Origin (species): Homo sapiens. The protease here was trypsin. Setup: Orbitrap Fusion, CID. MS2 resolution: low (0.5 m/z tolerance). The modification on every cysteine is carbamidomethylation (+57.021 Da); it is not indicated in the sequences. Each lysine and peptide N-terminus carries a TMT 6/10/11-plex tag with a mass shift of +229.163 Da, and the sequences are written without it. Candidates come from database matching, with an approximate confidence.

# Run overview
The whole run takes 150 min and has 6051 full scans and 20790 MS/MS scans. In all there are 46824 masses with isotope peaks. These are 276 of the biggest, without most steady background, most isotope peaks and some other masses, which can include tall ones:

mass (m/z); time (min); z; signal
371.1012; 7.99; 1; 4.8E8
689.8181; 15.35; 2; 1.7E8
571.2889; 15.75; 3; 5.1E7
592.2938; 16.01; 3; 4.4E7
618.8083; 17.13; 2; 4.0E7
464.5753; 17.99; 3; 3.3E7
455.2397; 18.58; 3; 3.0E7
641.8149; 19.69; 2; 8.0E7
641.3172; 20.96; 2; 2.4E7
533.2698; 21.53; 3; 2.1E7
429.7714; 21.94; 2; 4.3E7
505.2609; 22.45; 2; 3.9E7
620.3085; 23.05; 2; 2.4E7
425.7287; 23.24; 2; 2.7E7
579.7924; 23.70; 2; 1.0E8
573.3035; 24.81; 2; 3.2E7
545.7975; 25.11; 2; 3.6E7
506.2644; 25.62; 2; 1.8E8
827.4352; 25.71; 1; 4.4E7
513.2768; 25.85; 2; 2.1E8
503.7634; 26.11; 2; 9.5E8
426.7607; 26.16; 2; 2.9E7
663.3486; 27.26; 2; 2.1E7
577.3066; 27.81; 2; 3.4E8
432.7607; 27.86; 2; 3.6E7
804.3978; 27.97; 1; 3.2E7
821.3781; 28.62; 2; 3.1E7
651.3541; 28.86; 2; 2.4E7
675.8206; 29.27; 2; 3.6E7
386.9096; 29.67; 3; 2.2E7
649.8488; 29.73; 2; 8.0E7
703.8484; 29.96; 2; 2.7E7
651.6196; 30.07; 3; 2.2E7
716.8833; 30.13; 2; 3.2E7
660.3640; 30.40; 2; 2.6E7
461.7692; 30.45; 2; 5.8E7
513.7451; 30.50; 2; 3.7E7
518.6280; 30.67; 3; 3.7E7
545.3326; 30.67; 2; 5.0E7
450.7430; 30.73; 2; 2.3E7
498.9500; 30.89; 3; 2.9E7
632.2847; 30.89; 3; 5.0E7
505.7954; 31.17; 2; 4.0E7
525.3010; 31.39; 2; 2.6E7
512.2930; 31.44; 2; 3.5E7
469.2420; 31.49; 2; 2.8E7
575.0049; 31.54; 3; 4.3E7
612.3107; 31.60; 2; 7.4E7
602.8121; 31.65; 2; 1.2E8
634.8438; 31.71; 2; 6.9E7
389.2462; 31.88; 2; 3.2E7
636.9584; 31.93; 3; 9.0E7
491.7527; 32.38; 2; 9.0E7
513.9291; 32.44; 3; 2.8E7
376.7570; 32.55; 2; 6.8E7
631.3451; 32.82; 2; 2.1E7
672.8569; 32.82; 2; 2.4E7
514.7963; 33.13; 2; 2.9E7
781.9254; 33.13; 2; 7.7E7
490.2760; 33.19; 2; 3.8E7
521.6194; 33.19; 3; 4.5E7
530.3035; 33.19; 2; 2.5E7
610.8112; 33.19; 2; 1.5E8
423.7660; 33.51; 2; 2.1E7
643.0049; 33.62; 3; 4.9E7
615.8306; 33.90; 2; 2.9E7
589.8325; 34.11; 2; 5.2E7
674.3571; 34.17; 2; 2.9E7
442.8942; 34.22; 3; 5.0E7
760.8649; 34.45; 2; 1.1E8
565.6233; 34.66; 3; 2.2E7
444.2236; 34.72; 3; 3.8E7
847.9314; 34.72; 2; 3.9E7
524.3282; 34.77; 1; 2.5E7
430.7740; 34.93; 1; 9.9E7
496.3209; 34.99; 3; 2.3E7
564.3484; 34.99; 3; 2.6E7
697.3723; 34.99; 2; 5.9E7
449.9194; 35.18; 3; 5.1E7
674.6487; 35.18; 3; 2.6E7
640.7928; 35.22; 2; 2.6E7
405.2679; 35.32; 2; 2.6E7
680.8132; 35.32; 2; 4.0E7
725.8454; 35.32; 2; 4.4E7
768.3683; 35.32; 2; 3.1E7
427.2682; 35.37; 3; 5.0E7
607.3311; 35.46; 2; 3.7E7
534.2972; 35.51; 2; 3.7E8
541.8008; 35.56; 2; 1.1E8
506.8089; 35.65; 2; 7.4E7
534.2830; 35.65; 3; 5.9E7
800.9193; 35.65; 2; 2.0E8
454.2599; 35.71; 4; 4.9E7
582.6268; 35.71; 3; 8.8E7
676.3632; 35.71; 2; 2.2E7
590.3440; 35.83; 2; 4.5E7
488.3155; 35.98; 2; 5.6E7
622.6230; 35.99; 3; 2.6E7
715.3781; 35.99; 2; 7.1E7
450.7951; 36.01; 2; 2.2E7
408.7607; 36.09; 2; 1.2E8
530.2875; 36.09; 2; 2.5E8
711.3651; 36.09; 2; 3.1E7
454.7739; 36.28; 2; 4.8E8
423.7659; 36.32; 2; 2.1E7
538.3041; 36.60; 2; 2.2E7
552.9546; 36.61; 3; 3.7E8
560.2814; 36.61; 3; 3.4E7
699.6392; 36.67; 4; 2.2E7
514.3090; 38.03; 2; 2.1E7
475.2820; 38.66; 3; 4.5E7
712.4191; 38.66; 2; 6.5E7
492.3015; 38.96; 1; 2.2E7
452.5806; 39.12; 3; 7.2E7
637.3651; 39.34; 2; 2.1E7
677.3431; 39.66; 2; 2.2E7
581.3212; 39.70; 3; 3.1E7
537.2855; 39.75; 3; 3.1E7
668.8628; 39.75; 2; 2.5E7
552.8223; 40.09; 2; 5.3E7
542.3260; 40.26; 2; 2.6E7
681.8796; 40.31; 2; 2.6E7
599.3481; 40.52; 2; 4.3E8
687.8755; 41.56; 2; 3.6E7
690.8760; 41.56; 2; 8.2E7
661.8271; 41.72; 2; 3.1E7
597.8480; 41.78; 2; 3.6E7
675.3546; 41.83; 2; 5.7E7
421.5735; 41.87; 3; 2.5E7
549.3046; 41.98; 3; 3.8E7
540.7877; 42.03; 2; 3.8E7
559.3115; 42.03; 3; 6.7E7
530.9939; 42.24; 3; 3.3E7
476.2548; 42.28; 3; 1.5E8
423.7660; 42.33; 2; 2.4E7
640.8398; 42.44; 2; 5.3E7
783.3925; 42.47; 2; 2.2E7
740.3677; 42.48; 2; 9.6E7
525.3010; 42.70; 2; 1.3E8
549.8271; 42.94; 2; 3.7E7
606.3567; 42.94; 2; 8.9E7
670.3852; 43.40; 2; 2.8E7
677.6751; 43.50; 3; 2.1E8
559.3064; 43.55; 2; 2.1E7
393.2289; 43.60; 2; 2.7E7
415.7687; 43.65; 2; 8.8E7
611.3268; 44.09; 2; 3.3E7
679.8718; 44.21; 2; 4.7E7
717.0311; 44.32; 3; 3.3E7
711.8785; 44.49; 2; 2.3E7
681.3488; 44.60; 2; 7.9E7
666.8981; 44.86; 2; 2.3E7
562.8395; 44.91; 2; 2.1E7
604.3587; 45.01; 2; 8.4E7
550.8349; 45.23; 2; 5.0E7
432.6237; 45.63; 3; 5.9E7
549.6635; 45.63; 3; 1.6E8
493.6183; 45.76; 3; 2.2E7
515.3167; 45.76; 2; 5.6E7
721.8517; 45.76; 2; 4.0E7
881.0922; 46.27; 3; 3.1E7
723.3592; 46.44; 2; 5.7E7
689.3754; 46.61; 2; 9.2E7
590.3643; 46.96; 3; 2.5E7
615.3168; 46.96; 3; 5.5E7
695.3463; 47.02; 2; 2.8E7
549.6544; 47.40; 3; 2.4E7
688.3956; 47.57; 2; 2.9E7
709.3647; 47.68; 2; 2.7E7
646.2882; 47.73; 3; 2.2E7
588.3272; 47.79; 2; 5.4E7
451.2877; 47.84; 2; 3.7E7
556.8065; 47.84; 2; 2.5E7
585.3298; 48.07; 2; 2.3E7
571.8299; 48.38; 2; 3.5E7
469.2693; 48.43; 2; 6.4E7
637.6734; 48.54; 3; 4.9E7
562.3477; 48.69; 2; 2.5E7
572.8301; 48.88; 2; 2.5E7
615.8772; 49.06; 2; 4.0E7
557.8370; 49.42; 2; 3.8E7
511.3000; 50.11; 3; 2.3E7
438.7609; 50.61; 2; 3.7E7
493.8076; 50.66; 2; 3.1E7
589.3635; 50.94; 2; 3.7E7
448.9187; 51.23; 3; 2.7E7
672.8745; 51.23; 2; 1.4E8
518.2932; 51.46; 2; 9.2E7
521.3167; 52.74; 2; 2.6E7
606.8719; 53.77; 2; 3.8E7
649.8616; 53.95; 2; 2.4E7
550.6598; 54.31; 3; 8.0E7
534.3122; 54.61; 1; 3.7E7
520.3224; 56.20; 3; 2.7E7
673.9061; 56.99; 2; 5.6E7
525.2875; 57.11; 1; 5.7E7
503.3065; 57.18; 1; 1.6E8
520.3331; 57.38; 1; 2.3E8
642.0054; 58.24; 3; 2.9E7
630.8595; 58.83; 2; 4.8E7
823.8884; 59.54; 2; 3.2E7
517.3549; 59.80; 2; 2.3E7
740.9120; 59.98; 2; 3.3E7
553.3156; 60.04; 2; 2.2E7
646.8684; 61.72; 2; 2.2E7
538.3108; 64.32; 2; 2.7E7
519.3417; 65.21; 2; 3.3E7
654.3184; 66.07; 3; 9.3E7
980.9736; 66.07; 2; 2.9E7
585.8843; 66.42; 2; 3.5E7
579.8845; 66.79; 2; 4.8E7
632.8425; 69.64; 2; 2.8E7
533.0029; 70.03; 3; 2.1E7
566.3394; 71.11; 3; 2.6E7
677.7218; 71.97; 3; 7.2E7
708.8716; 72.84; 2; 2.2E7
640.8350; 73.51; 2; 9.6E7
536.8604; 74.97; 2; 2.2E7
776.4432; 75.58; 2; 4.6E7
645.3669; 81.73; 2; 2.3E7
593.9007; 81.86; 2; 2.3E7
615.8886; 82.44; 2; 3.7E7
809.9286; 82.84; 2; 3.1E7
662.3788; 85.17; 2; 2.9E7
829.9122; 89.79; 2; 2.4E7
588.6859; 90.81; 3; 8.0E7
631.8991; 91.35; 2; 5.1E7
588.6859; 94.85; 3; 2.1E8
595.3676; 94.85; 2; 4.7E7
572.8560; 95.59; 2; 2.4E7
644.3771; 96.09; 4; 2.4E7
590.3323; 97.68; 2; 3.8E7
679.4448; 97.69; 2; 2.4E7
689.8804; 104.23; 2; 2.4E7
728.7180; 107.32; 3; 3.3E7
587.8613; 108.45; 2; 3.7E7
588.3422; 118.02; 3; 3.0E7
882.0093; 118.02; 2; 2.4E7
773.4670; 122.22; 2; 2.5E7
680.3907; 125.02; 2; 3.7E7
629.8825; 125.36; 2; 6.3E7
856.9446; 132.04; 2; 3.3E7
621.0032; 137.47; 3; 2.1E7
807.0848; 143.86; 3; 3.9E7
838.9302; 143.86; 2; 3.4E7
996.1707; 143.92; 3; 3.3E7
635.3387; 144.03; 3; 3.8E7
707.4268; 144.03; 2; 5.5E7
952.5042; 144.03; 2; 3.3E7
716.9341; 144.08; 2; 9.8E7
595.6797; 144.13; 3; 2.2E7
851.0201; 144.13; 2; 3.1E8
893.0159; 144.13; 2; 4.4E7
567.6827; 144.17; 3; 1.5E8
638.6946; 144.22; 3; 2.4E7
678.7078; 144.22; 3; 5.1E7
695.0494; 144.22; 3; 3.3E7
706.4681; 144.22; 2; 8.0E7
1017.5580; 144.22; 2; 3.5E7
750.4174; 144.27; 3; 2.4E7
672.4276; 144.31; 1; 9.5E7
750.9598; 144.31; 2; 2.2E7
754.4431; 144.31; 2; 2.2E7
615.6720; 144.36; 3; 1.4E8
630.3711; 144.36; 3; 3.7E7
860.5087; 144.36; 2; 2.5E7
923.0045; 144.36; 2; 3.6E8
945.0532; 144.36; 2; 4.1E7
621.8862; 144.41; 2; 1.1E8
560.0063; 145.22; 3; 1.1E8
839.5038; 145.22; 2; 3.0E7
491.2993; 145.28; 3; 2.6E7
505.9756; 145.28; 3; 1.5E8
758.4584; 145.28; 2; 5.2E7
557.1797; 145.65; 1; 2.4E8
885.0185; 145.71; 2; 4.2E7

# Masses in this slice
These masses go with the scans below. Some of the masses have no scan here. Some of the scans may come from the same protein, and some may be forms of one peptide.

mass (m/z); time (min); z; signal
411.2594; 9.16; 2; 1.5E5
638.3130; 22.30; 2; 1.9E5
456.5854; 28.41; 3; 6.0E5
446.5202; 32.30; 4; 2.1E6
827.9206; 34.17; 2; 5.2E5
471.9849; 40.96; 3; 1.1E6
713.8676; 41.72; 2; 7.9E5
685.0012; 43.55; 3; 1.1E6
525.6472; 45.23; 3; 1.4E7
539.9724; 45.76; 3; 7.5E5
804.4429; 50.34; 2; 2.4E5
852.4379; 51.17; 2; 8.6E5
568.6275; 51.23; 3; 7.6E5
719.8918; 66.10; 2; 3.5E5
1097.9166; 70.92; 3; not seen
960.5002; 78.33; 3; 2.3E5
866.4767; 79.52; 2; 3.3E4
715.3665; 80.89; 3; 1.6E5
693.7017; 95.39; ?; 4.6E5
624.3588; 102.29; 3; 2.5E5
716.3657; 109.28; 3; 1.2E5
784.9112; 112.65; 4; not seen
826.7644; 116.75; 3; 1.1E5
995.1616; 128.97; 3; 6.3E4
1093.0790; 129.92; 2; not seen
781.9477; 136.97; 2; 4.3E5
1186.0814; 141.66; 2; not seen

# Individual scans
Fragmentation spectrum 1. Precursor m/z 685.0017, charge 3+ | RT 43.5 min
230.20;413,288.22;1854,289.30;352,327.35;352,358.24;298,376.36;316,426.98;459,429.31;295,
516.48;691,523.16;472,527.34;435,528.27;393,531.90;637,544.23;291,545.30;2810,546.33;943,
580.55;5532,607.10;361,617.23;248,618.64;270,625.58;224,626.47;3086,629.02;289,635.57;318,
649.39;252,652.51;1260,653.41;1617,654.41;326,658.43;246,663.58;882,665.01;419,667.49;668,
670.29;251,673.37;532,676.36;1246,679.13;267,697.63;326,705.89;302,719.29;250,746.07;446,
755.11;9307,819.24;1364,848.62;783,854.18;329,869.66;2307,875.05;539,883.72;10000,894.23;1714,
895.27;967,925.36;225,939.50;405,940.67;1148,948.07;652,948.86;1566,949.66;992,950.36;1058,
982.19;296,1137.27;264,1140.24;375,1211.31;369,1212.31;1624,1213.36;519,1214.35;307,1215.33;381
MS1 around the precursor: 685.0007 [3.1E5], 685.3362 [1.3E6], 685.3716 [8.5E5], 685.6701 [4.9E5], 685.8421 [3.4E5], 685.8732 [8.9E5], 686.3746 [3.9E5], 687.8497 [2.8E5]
Fragment matches: no ion series assigned
Interpretation: none found

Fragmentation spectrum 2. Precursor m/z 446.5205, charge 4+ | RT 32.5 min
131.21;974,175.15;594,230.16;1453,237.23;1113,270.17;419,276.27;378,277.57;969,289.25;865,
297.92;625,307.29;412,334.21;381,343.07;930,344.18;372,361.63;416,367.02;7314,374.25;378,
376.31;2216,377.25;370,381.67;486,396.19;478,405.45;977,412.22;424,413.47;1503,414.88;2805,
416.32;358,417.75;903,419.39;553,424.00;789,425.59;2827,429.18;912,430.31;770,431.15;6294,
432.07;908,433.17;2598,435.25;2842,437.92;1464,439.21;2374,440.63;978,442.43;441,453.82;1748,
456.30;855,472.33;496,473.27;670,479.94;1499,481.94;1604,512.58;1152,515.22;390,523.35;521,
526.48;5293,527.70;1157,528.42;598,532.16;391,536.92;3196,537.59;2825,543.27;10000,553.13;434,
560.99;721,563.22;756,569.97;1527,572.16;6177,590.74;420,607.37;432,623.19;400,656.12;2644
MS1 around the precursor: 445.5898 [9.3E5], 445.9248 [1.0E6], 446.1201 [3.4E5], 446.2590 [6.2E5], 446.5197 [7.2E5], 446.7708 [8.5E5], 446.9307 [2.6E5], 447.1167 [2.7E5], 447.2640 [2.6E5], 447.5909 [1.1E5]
Fragment matches:
  175.15 y1
  367.02 y4 2+
  431.15 y5 2+
  479.94 y6 2+
  523.35 y7 2+
  572.16 y8 2+
  607.37 y9 2+
  656.12 y10 2+
  437.92 y10 3+
  473.27 b2
  237.23 b2 2+
  413.47 b6 2+
  526.48 b8 2+
  569.97 b9 2+
  456.30 b2-NH3
  289.25 a1
Interpretation: SRPAPSPESIKR
Match confidence: secure

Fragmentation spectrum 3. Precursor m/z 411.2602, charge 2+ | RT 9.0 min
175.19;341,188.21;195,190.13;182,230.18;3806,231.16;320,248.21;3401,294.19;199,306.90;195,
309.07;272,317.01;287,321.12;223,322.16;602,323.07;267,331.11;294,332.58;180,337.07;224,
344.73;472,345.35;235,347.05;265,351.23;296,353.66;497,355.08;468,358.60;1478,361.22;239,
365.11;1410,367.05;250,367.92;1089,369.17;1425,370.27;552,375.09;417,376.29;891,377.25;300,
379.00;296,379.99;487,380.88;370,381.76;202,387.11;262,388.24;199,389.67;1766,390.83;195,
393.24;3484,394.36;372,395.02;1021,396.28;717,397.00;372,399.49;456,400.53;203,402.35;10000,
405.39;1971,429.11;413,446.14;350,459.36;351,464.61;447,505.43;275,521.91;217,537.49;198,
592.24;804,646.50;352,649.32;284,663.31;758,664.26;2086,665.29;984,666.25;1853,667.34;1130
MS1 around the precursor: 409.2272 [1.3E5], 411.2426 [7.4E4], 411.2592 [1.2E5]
Fragment matches: no ion series assigned
Interpretation: unknown

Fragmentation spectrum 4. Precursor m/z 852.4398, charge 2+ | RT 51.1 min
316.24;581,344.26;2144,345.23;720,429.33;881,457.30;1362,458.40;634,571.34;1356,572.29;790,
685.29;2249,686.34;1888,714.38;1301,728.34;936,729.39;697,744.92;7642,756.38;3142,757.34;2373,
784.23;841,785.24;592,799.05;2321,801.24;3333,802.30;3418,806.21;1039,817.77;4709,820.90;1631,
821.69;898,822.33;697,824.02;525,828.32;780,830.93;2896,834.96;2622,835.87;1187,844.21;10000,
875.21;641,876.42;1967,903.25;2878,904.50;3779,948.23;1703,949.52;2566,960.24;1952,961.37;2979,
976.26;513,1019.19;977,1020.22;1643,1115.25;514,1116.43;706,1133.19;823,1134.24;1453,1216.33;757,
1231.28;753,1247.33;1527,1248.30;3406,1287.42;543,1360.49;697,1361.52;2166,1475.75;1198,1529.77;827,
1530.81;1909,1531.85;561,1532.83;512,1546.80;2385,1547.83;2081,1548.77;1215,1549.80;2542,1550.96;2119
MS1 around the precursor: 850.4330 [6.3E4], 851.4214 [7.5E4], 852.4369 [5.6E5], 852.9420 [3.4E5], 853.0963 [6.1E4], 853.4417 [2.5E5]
Fragment matches:
  801.24 y8
  948.23 y9
  1019.19 y10
  1133.19 y11
  1247.33 y12
  1360.49 y13
  344.26 b1
  457.30 b2
  571.34 b3
  685.29 b4
  756.38 b5
  903.25 b6
  960.24 b7
  1529.77 b13
  784.23 y8-NH3
  1115.25 y11-H2O
  1116.43 y11-NH3
  316.24 a1
  429.33 a2
  728.34 a5
  875.21 a6
  844.21 precursor-NH3 2+
Interpretation: NINNAFGPGTANER
Match confidence: secure

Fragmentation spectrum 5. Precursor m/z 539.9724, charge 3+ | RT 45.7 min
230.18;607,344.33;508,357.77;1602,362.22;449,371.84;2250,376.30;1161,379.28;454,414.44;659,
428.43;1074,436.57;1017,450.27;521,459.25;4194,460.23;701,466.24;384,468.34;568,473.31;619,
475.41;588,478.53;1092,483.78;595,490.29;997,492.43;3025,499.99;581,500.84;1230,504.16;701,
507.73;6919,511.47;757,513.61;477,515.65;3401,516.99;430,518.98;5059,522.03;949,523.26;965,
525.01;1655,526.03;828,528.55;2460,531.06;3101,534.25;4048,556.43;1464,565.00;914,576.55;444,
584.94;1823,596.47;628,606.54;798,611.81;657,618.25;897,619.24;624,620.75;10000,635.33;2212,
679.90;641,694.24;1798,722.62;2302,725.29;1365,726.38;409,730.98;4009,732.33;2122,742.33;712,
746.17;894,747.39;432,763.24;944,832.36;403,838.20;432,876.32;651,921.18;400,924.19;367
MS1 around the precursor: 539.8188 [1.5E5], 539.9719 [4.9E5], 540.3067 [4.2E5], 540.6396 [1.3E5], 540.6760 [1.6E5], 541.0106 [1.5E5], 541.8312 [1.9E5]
Fragment matches:
  379.28 y3
  450.27 y4
  635.33 y6
  763.24 y7
  876.32 y8
  742.33 b4
  371.84 b4 2+
  428.43 b5 2+
  492.43 b6 2+
  556.43 b7 2+
  584.94 b8 2+
  620.75 b9 2+
  694.24 b10 2+
  722.62 b11 2+
  362.22 y3-NH3
  490.29 y5-NH3
  618.25 y6-NH3
  468.34 b2-NH3
  596.47 b3-NH3
  534.25 precursor-H2O 3+
Interpretation: RVQELQQGAFGR
Match confidence: secure

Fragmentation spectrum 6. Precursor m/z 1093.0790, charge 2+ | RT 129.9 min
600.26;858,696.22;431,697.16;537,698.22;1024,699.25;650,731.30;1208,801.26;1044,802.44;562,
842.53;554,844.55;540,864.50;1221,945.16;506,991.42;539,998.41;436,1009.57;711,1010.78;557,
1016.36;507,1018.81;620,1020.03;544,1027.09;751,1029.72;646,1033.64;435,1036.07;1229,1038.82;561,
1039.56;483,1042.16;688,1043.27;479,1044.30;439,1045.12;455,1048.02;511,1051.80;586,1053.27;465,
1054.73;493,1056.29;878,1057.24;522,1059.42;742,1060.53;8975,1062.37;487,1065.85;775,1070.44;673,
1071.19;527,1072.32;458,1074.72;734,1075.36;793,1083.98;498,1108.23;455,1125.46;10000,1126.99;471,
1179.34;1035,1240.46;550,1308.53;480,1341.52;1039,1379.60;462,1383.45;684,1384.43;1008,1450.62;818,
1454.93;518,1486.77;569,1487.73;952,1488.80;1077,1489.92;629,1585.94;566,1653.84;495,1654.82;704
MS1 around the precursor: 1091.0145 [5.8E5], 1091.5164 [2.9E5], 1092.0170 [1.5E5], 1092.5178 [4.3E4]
Fragment matches:
  842.53 y7
  1125.46 y10
  1240.46 y11
  1341.52 y12
  600.26 b3
  731.30 b4
  844.55 b5
  1060.53 b7
Interpretation: QLEMLTDPSVSQQINPR
Match confidence: probable

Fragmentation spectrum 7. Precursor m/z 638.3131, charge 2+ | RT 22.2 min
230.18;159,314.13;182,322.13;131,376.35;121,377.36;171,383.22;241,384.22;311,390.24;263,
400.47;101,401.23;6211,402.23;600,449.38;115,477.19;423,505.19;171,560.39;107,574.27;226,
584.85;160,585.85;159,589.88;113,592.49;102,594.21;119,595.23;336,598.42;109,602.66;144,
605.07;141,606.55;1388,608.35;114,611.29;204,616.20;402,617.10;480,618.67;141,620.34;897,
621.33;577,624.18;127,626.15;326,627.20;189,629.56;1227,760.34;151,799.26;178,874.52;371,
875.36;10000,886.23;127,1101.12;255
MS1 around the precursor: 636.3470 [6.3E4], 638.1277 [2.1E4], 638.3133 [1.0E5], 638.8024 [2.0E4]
Fragment matches:
  401.23 y3
  390.24 b1
  477.19 b2
  574.27 b3
  875.36 b6
  383.22 y3-H2O
  384.22 y3-NH3
  629.56 precursor-H2O 2+
  402.23 y3 13C
Interpretation: CSPSVDPER
Match confidence: favoured

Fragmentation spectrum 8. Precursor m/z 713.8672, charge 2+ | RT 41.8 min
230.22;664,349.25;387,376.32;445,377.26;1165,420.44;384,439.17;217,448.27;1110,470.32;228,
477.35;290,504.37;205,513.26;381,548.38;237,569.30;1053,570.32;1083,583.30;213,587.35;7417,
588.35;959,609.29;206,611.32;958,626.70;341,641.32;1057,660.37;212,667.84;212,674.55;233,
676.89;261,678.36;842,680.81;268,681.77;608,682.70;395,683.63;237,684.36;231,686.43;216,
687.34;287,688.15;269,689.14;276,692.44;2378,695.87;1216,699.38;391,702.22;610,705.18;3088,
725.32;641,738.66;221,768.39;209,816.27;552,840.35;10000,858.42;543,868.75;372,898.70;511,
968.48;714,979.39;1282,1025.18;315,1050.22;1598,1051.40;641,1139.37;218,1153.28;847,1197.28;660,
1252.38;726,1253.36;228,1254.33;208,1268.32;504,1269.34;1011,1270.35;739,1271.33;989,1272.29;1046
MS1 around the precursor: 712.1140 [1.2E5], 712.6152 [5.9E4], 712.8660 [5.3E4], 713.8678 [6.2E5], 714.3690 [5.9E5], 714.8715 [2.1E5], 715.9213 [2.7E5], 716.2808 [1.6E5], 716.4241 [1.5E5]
Fragment matches:
  587.35 y5
  702.22 y6
  816.27 y7
  979.39 y8
  1050.22 y9
  377.26 b1
  448.27 b2
  611.32 b3
  725.32 b4
  840.35 b5
  968.48 b6
  1153.28 b8
  1252.38 b9
  569.30 y5-H2O
  570.32 y5-NH3
  684.36 y6-H2O
  349.25 a1
  583.30 a3
  705.18 precursor-H2O 2+
  588.35 y5 13C
  1051.40 y9 13C
  1253.36 b9 13C
Interpretation: FAYNDQGQVR
Match confidence: secure

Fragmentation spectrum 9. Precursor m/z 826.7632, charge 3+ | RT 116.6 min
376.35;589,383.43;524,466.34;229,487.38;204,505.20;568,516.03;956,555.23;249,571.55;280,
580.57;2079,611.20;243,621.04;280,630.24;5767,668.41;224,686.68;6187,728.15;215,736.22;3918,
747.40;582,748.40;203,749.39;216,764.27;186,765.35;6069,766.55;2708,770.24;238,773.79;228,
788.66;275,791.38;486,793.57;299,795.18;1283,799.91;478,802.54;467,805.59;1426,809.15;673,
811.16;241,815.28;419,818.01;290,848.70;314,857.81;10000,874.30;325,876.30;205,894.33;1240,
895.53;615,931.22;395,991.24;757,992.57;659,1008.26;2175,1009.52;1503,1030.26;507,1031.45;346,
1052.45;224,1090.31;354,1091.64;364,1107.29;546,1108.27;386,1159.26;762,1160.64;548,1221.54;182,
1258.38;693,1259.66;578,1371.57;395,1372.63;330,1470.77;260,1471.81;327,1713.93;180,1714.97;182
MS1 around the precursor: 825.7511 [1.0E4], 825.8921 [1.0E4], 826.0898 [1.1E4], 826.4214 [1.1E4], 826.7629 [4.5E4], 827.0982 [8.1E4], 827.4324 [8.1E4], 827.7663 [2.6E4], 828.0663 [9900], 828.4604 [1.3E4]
Fragment matches:
  505.20 y2
  668.41 y3
  765.35 y4
  894.33 y5
  1008.26 y6
  1107.29 y7
  874.30 b7
  931.22 b8
  1030.26 b9
  516.03 b9 2+
  1159.26 b10
  580.57 b10 2+
  1258.38 b11
  630.24 b11 2+
  1371.57 b12
  686.68 b12 2+
  1470.77 b13
  736.22 b13 2+
  857.81 b15 2+
  876.30 y5-H2O
  991.24 y6-NH3
  1090.31 y7-NH3
  728.15 b6-NH3
  1031.45 b9 13C
  1108.27 y7 13C
  1372.63 b12 13C
Interpretation: NETGGGEGVEVLVNEPYEK
Match confidence: secure

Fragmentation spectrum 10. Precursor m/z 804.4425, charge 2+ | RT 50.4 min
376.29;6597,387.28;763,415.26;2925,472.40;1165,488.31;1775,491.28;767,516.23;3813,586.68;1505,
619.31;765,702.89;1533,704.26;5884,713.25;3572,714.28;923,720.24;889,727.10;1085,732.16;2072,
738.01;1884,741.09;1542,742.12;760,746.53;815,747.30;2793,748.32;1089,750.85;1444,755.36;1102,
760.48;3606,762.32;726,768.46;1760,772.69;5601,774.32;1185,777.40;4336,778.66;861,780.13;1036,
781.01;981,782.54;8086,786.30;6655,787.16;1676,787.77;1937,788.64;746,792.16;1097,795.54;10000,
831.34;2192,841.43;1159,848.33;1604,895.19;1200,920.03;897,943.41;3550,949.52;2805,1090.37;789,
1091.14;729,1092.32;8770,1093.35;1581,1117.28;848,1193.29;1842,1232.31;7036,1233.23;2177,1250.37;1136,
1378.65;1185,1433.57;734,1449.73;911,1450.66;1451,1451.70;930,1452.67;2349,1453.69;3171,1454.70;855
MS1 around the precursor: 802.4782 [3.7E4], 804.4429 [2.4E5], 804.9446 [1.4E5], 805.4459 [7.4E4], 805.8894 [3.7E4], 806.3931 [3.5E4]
Fragment matches:
  376.29 y1
  491.28 y2
  619.31 y3
  720.24 y4
  777.40 y5
  848.33 y6
  1092.32 y8
  415.26 b2
  516.23 b3
  760.48 b5
  831.34 b6
  1232.31 b10
  387.28 a2
  488.31 a3
  795.54 precursor-H2O 2+
  1093.35 y8 13C
  1233.23 b10 13C
Interpretation: GQTPFAGTQDK
Match confidence: secure

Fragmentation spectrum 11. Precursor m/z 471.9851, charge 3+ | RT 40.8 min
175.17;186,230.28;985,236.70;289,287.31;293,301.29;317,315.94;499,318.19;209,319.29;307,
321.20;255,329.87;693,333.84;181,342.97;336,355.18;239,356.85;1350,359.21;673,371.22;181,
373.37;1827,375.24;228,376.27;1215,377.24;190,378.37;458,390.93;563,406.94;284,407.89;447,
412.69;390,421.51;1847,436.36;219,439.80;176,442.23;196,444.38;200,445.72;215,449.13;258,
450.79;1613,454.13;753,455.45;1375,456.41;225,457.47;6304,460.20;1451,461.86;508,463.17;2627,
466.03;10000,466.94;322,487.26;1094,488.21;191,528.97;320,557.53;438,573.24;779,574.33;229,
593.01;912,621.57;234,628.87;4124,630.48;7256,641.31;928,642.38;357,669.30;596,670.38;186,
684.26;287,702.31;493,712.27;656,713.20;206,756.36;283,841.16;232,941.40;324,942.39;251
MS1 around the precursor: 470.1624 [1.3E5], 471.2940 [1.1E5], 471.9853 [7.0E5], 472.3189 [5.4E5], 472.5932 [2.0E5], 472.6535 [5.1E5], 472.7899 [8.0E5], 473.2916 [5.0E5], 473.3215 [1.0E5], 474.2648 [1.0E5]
Fragment matches:
  376.27 y1
  756.36 y5
  557.53 y6 2+
  301.29 b1
  373.37 b3 2+
  421.51 b4 2+
  359.21 y1-NH3
  455.45 y2-H2O
  641.31 b2-NH3
  630.48 a2
  466.03 precursor-H2O 3+
  377.24 y1 13C
  456.41 y2-H2O 13C
  642.38 b2-NH3 13C
Interpretation: AKSPVPK
Match confidence: secure

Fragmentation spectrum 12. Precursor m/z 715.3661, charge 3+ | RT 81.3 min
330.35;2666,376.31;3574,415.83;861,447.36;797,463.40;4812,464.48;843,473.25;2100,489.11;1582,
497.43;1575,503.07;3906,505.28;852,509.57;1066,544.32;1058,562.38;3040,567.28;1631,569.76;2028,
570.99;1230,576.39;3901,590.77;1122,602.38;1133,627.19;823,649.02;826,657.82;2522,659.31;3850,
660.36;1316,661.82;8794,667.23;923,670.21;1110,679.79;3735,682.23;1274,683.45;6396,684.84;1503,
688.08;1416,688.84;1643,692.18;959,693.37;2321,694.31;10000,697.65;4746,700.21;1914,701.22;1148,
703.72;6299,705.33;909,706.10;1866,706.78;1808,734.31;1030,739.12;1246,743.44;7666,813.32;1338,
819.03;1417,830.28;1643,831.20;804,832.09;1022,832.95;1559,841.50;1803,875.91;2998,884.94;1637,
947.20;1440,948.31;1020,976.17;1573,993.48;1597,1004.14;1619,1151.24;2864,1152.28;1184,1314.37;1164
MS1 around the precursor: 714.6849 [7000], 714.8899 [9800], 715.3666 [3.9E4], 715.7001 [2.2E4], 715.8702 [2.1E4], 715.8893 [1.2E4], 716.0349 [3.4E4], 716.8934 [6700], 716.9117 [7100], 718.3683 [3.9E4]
Fragment matches:
  376.31 y1
  463.40 y2
  562.38 y3
  659.31 y4
  415.83 y6 2+
  993.48 y7
  497.43 y7 2+
  544.32 b3
  503.07 b7 2+
  576.39 b8 2+
  657.82 b9 2+
  743.44 b11 2+
  567.28 b8-H2O 2+
  649.02 b9-H2O 2+
  330.35 y4 2+ or a1
  841.50 b13 2+ or y13-H2O 2+
  884.94 b14 2+ or y14-H2O 2+
  464.48 y2 13C
  660.36 y4 13C
Interpretation: QSVCDQGFYNGPVSK
Match confidence: secure

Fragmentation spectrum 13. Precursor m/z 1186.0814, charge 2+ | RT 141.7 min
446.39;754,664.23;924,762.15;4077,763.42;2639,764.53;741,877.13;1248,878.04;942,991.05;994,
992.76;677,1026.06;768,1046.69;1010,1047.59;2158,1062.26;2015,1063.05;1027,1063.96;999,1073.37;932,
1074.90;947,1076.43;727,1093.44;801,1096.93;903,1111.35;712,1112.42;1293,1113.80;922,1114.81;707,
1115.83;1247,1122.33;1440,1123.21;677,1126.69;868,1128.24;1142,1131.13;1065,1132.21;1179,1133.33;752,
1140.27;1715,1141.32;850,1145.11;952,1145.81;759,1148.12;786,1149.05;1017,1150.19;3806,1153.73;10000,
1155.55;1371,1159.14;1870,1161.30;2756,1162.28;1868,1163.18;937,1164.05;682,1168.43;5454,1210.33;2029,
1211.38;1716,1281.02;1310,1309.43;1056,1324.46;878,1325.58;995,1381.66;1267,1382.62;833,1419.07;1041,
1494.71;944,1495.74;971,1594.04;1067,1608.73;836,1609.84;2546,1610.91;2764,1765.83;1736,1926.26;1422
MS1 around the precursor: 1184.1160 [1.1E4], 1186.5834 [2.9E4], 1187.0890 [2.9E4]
Fragment matches:
  762.15 y7
  1210.33 y11
  1309.43 y12
  1608.73 y15
  664.23 b4
  763.42 b5
  1062.26 b8
  1161.30 b9
  1324.46 b10
  1381.66 b11
  1609.84 b13
  877.13 y8 or b6
  1494.71 b12 or y14
  764.53 b5 13C
  1162.28 b9 13C
  1211.38 y11 13C
  1382.62 b11 13C
  1610.91 b13 13C
Interpretation: ETFGVNNAVYGIDAMNPSSR
Match confidence: secure

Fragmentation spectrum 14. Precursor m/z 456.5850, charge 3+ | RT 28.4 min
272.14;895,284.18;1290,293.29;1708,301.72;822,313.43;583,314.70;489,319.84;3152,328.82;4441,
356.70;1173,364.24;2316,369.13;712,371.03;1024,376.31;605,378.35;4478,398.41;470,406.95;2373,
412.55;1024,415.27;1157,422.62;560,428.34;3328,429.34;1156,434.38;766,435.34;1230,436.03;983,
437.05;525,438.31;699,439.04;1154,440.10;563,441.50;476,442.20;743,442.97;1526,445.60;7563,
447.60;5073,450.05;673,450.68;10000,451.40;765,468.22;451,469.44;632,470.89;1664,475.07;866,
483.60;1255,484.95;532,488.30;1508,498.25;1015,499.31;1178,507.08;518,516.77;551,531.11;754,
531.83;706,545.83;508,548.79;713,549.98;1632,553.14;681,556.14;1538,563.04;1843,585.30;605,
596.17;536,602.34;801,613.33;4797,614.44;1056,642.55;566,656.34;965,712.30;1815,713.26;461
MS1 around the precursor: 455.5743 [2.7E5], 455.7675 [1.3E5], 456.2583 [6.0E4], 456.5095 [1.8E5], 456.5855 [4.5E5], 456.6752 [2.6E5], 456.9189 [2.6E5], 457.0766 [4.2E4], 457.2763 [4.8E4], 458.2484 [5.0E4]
Fragment matches:
  272.14 y2
  371.03 y3
  428.34 y4
  556.14 y5
  613.33 y6
  712.30 y7
  356.70 y7 2+
  436.03 y9 2+
  498.25 b2
  585.30 b3
  293.29 b3 2+
  656.34 b4
  328.82 b4 2+
  378.35 b5 2+
  406.95 b6 2+
  470.89 b7 2+
  499.31 b8 2+
  548.79 b9 2+
  450.68 precursor-H2O 3+
  429.34 y4 13C
  614.44 y6 13C
  713.26 y7 13C
Interpretation: MHSAVGQGVPR
Match confidence: secure

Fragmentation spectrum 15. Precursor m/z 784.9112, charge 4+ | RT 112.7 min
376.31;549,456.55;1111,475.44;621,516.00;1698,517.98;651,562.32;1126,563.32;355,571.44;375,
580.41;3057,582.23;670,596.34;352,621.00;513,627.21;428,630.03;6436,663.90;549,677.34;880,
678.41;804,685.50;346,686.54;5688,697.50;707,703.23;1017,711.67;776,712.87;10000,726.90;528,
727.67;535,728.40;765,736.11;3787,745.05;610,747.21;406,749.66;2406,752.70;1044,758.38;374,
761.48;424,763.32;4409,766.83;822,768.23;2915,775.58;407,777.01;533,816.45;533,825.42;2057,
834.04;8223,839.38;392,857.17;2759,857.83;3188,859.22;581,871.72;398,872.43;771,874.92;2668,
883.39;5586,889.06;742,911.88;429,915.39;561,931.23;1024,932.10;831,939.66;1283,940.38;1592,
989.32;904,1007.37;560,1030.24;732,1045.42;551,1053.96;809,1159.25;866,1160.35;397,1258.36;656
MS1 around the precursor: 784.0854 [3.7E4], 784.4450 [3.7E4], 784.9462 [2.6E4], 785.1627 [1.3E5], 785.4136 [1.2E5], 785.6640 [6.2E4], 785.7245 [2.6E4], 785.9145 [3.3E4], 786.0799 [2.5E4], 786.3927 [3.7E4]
Against scan 9, this peptide measures about 658.35 Da heavier. Shared peaks include scan 9's b10, b10 2+, b11 2+, b12 2+ and b15 2+.
Fragment matches:
  376.31 y1
  562.32 y3
  677.34 y4
  582.23 y6 2+
  663.90 y7 2+
  777.01 y9 2+
  834.04 y10 2+
  883.39 y11 2+
  940.38 y12 2+
  989.32 y13 2+
  1053.96 y14 2+
  703.23 y14 3+
  1159.25 b10
  580.41 b10 2+
  630.03 b11 2+
  686.54 b12 2+
  857.83 b15 2+
  736.11 b13 2+ or y15 3+
  874.92 y11-NH3 2+ or y11-H2O 2+
  563.32 y3 13C
  1160.35 b10 13C
Interpretation: NETGGGEGVEVLVNEPYEKDGEK
Match confidence: secure

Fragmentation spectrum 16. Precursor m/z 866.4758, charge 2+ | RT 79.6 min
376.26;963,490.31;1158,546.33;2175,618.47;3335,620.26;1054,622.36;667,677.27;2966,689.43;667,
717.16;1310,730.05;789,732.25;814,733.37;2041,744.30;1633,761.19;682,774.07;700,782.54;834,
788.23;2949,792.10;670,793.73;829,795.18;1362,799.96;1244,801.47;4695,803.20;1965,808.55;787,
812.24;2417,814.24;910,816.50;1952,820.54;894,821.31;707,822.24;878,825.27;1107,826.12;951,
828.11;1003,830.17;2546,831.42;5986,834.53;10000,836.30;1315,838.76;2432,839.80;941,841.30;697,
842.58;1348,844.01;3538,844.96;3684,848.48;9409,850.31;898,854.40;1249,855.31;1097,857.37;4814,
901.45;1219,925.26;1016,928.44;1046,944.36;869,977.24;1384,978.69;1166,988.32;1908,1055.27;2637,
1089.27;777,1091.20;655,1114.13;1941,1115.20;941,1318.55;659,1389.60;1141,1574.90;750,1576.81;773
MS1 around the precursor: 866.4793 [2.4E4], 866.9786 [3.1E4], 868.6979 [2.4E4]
Fragment matches:
  677.27 y7
  792.10 y8
  988.32 y10
  1089.27 y11
  1318.55 y13
  1389.60 y14
  744.30 b5
  841.30 b6
  1055.27 b8
  774.07 y8-H2O
  857.37 precursor-H2O 2+
Interpretation: LAQTTPVDSALGSSR
Match confidence: favoured

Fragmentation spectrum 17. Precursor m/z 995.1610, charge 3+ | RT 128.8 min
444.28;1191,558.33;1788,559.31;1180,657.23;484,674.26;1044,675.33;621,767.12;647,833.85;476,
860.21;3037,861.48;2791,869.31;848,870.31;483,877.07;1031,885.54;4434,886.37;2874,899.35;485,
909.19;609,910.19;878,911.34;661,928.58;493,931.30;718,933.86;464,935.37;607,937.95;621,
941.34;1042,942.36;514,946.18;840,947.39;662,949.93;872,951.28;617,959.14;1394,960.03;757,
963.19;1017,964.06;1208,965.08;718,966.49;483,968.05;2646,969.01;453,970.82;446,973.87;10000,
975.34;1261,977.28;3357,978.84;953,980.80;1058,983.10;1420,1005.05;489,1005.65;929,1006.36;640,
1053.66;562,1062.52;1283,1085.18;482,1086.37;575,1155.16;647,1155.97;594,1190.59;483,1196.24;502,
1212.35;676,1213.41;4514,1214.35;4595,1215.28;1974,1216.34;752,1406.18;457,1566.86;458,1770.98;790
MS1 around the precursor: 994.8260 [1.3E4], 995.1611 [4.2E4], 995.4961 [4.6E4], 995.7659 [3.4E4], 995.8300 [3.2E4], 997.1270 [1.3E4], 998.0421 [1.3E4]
Fragment matches:
  444.28 y4
  674.26 y6
  860.21 y7
  1086.37 y9
  1214.35 y10
  885.54 y15 2+
  949.93 y16 2+
  558.33 b3
  869.31 b6
  1005.65 b16 2+
  1062.52 b17 2+
  1155.16 b18 2+
  657.23 y6-NH3
  966.49 b7-NH3
  941.34 y16-H2O 2+ or y16-NH3 2+
  1213.41 y21 2+ or b9
  870.31 b6 13C
  1215.28 y10 13C
Interpretation: QTVPDVNTEPSQNEQIIWDDPTAR as its M+1 isotope
Match confidence: secure

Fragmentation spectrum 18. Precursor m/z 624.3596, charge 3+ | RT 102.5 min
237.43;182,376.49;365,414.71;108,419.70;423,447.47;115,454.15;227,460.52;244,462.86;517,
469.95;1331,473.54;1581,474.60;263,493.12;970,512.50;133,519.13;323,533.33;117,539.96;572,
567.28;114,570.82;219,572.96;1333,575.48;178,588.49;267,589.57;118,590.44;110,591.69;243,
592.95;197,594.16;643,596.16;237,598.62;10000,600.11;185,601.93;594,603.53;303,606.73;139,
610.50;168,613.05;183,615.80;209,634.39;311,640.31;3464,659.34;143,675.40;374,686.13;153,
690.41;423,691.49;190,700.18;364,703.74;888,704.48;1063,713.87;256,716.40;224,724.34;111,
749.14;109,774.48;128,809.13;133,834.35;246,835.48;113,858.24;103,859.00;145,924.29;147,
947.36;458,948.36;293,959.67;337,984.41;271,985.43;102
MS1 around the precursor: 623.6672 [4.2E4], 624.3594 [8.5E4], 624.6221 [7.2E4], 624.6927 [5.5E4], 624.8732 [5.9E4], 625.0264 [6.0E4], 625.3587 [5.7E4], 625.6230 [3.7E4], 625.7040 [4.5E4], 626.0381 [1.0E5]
Fragment matches:
  376.49 y1
  473.54 y2
  690.41 y4
  462.86 y6 2+
  591.69 b8 2+
  700.18 b10 2+
  691.49 y4 13C
Interpretation: VQLTYLPHGCPK
Match confidence: probable

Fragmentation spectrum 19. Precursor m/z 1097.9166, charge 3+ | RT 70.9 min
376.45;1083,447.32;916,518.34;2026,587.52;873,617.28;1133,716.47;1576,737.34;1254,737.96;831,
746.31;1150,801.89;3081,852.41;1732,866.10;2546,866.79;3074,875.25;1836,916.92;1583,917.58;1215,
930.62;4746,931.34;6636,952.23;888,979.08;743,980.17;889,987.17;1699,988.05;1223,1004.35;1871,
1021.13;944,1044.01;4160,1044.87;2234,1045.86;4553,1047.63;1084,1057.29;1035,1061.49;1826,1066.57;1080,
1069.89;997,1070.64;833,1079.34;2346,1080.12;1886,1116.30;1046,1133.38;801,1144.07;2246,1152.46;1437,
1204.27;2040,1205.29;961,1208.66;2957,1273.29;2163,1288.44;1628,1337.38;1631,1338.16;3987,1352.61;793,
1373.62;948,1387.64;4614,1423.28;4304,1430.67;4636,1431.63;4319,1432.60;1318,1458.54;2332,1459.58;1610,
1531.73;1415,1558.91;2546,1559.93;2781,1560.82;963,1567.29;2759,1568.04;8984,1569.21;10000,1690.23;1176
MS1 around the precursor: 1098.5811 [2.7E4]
Fragment matches:
  376.45 y1
  447.32 y2
  518.34 y3
  617.28 y4
  746.31 y5
  875.25 y6
  1004.35 y7
  1133.38 y8
  1430.67 y11
  1559.93 y12
  1152.46 y16 2+
  1288.44 y19 2+
  1352.61 y20 2+
  587.52 b1
  716.47 b2
  737.34 b7 2+
  801.89 b8 2+
  866.79 b9 2+
  931.34 b10 2+
  979.08 b11 2+
  1044.01 b12 2+
  1273.29 b16 2+
  1338.16 b17 2+
  1387.64 b18 2+
  1458.54 b20 2+
  1431.63 y11 13C
  1560.82 y12 13C
Interpretation: KEAAEEKEEEPEAEEEEVAAK as its M+1 isotope
Match confidence: secure

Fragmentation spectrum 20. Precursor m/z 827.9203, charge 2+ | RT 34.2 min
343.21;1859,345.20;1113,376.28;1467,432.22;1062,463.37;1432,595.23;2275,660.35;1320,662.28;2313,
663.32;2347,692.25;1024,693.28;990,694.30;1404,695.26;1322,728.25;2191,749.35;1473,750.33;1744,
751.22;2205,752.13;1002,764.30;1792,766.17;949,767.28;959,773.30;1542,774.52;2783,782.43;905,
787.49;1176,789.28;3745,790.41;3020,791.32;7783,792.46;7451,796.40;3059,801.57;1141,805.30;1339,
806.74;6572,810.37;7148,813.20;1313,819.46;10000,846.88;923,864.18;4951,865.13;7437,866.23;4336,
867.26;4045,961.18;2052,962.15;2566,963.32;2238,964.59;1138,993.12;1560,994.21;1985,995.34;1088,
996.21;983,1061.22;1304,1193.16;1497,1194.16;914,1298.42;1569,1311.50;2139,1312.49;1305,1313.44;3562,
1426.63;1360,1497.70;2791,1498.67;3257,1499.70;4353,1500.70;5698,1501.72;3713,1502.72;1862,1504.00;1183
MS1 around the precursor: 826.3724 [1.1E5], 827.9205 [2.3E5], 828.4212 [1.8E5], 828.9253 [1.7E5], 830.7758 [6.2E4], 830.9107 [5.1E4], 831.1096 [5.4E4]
Fragment matches: no ion series assigned
Interpretation: unknown

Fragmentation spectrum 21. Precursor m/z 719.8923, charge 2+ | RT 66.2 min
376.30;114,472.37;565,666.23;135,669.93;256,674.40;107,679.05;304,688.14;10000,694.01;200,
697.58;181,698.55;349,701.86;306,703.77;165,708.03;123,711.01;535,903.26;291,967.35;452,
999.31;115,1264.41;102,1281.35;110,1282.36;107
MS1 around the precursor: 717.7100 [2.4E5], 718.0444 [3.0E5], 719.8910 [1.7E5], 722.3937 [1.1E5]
Fragment matches:
  472.37 y4
  666.23 b4
  967.35 b7
  711.01 precursor-H2O 2+
Interpretation: STM[+15.9949]TVSDAILR
Match confidence: probable

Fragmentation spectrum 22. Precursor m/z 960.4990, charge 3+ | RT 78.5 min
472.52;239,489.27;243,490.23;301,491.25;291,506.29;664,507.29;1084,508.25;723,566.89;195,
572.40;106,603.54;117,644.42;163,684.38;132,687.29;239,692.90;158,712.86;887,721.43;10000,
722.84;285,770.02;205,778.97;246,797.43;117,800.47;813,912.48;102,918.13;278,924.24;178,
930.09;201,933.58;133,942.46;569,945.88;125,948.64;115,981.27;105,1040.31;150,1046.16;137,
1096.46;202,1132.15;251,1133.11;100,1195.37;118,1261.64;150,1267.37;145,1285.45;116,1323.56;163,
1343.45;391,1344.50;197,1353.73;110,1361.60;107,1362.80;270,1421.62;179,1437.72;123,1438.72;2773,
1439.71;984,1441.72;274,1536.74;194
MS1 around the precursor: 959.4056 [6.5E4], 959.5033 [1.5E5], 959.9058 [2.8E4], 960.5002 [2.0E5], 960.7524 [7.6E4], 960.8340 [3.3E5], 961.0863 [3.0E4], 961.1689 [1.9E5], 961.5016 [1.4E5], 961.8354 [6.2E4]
Fragment matches:
  1441.72 y12
  721.43 y12 2+
  778.97 y13 2+
  687.29 b4
  800.47 b5
  1096.46 b8
  1438.72 b11
  770.02 y13-H2O 2+
  712.86 y12-NH3 2+ or y12-H2O 2+
  1439.71 b11 13C
Interpretation: QNSQLPAQVQN[+0.9840]GPSQEELEIQRR
Match confidence: secure

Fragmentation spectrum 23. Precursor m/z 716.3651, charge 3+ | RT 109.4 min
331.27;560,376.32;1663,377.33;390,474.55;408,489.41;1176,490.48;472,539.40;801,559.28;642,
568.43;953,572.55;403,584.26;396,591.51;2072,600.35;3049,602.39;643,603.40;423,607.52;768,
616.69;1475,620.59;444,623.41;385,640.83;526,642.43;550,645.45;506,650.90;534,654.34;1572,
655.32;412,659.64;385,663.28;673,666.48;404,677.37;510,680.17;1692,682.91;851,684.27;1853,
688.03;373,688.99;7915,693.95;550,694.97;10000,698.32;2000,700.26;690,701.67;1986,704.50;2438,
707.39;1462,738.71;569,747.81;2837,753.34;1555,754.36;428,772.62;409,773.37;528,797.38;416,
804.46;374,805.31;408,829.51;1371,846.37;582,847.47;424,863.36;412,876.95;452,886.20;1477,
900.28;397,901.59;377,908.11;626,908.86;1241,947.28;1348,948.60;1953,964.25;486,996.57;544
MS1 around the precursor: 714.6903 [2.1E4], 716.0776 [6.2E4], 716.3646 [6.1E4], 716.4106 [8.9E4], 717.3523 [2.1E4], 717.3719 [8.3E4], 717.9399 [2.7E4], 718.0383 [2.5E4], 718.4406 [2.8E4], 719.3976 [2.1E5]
Fragment matches:
  376.32 y1
  539.40 y2
  654.34 y3
  753.34 y4
  559.28 y7 2+
  700.26 b4
  616.69 b9 2+
  698.32 b10 2+
  747.81 b11 2+
  688.99 b10-H2O 2+
  655.32 y3 13C
  754.36 y4 13C
Interpretation: VQNEGSWNSYVDYK
Match confidence: probable

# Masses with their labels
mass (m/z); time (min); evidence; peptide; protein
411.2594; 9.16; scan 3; unlabelled; -
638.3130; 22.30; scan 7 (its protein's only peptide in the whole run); CSPSVDPER (uncertain); FBH1, if the peptide is right (rests on one peptide)
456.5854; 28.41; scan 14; MHSAVGQGVPR; TBC1D1
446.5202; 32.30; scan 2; SRPAPSPESIKR; DDX54
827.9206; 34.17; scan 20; unlabelled; -
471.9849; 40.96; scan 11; AKSPVPK; NEFM
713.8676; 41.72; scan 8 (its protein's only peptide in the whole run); FAYNDQGQVR; SUV39H1 (rests on one peptide)
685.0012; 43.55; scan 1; unlabelled; -
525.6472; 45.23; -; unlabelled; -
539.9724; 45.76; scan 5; RVQELQQGAFGR; DDX54
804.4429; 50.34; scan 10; GQTPFAGTQDK; KMT2D
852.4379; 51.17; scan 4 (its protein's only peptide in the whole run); NINNAFGPGTANER; SETMAR (rests on one peptide)
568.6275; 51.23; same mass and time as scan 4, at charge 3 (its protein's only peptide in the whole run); NINNAFGPGTANER; SETMAR (rests on one peptide)
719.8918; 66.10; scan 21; STM[+15.9949]TVSDAILR; SNX11
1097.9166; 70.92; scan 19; KEAAEEKEEEPEAEEEEVAAK as its M+1 isotope; NEFM
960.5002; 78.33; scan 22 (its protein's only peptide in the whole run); QNSQLPAQVQN[+0.9840]GPSQEELEIQRR; ENAH (rests on one peptide)
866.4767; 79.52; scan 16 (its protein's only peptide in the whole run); LAQTTPVDSALGSSR (uncertain); RFX7, if the peptide is right (rests on one peptide)
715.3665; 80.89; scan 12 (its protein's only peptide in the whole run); QSVCDQGFYNGPVSK; ELOVL6 (rests on one peptide)
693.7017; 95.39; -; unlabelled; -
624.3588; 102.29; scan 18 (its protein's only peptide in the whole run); VQLTYLPHGCPK; PPIP5K2 (rests on one peptide)
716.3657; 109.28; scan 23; VQNEGSWNSYVDYK; SNX11
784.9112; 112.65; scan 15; NETGGGEGVEVLVNEPYEKDGEK; PITPNA
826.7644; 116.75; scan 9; NETGGGEGVEVLVNEPYEK; PITPNA
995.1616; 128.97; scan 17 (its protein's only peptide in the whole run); QTVPDVNTEPSQNEQIIWDDPTAR as its M+1 isotope; TOPBP1 (rests on one peptide)
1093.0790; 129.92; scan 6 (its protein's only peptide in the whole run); QLEMLTDPSVSQQINPR; HAUS3 (rests on one peptide)
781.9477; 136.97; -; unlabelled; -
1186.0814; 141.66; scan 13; ETFGVNNAVYGIDAMNPSSR; EIF3J

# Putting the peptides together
- Scans 2 and 5: 2 peptides of ATP-dependent RNA helicase DDX54 (DDX54, Q8TDD1). These scans cover residues 522-533 and 857-868 of its 881 residues.
- Scans 9 and 15: 2 peptides of Phosphatidylinositol transfer protein alpha isoform (PITPNA, Q00169). These scans cover residues 32-54 of its 270 residues.
- Scans 11 and 19: 2 peptides of Neurofilament medium polypeptide (NEFM, P07197). These scans cover residues 489-509 and 613-619 of its 916 residues.
- Scans 21 and 23: 2 peptides of Sorting nexin-11 (SNX11, Q9Y5W9). These scans cover residues 26-39 and 143-153 of its 270 residues.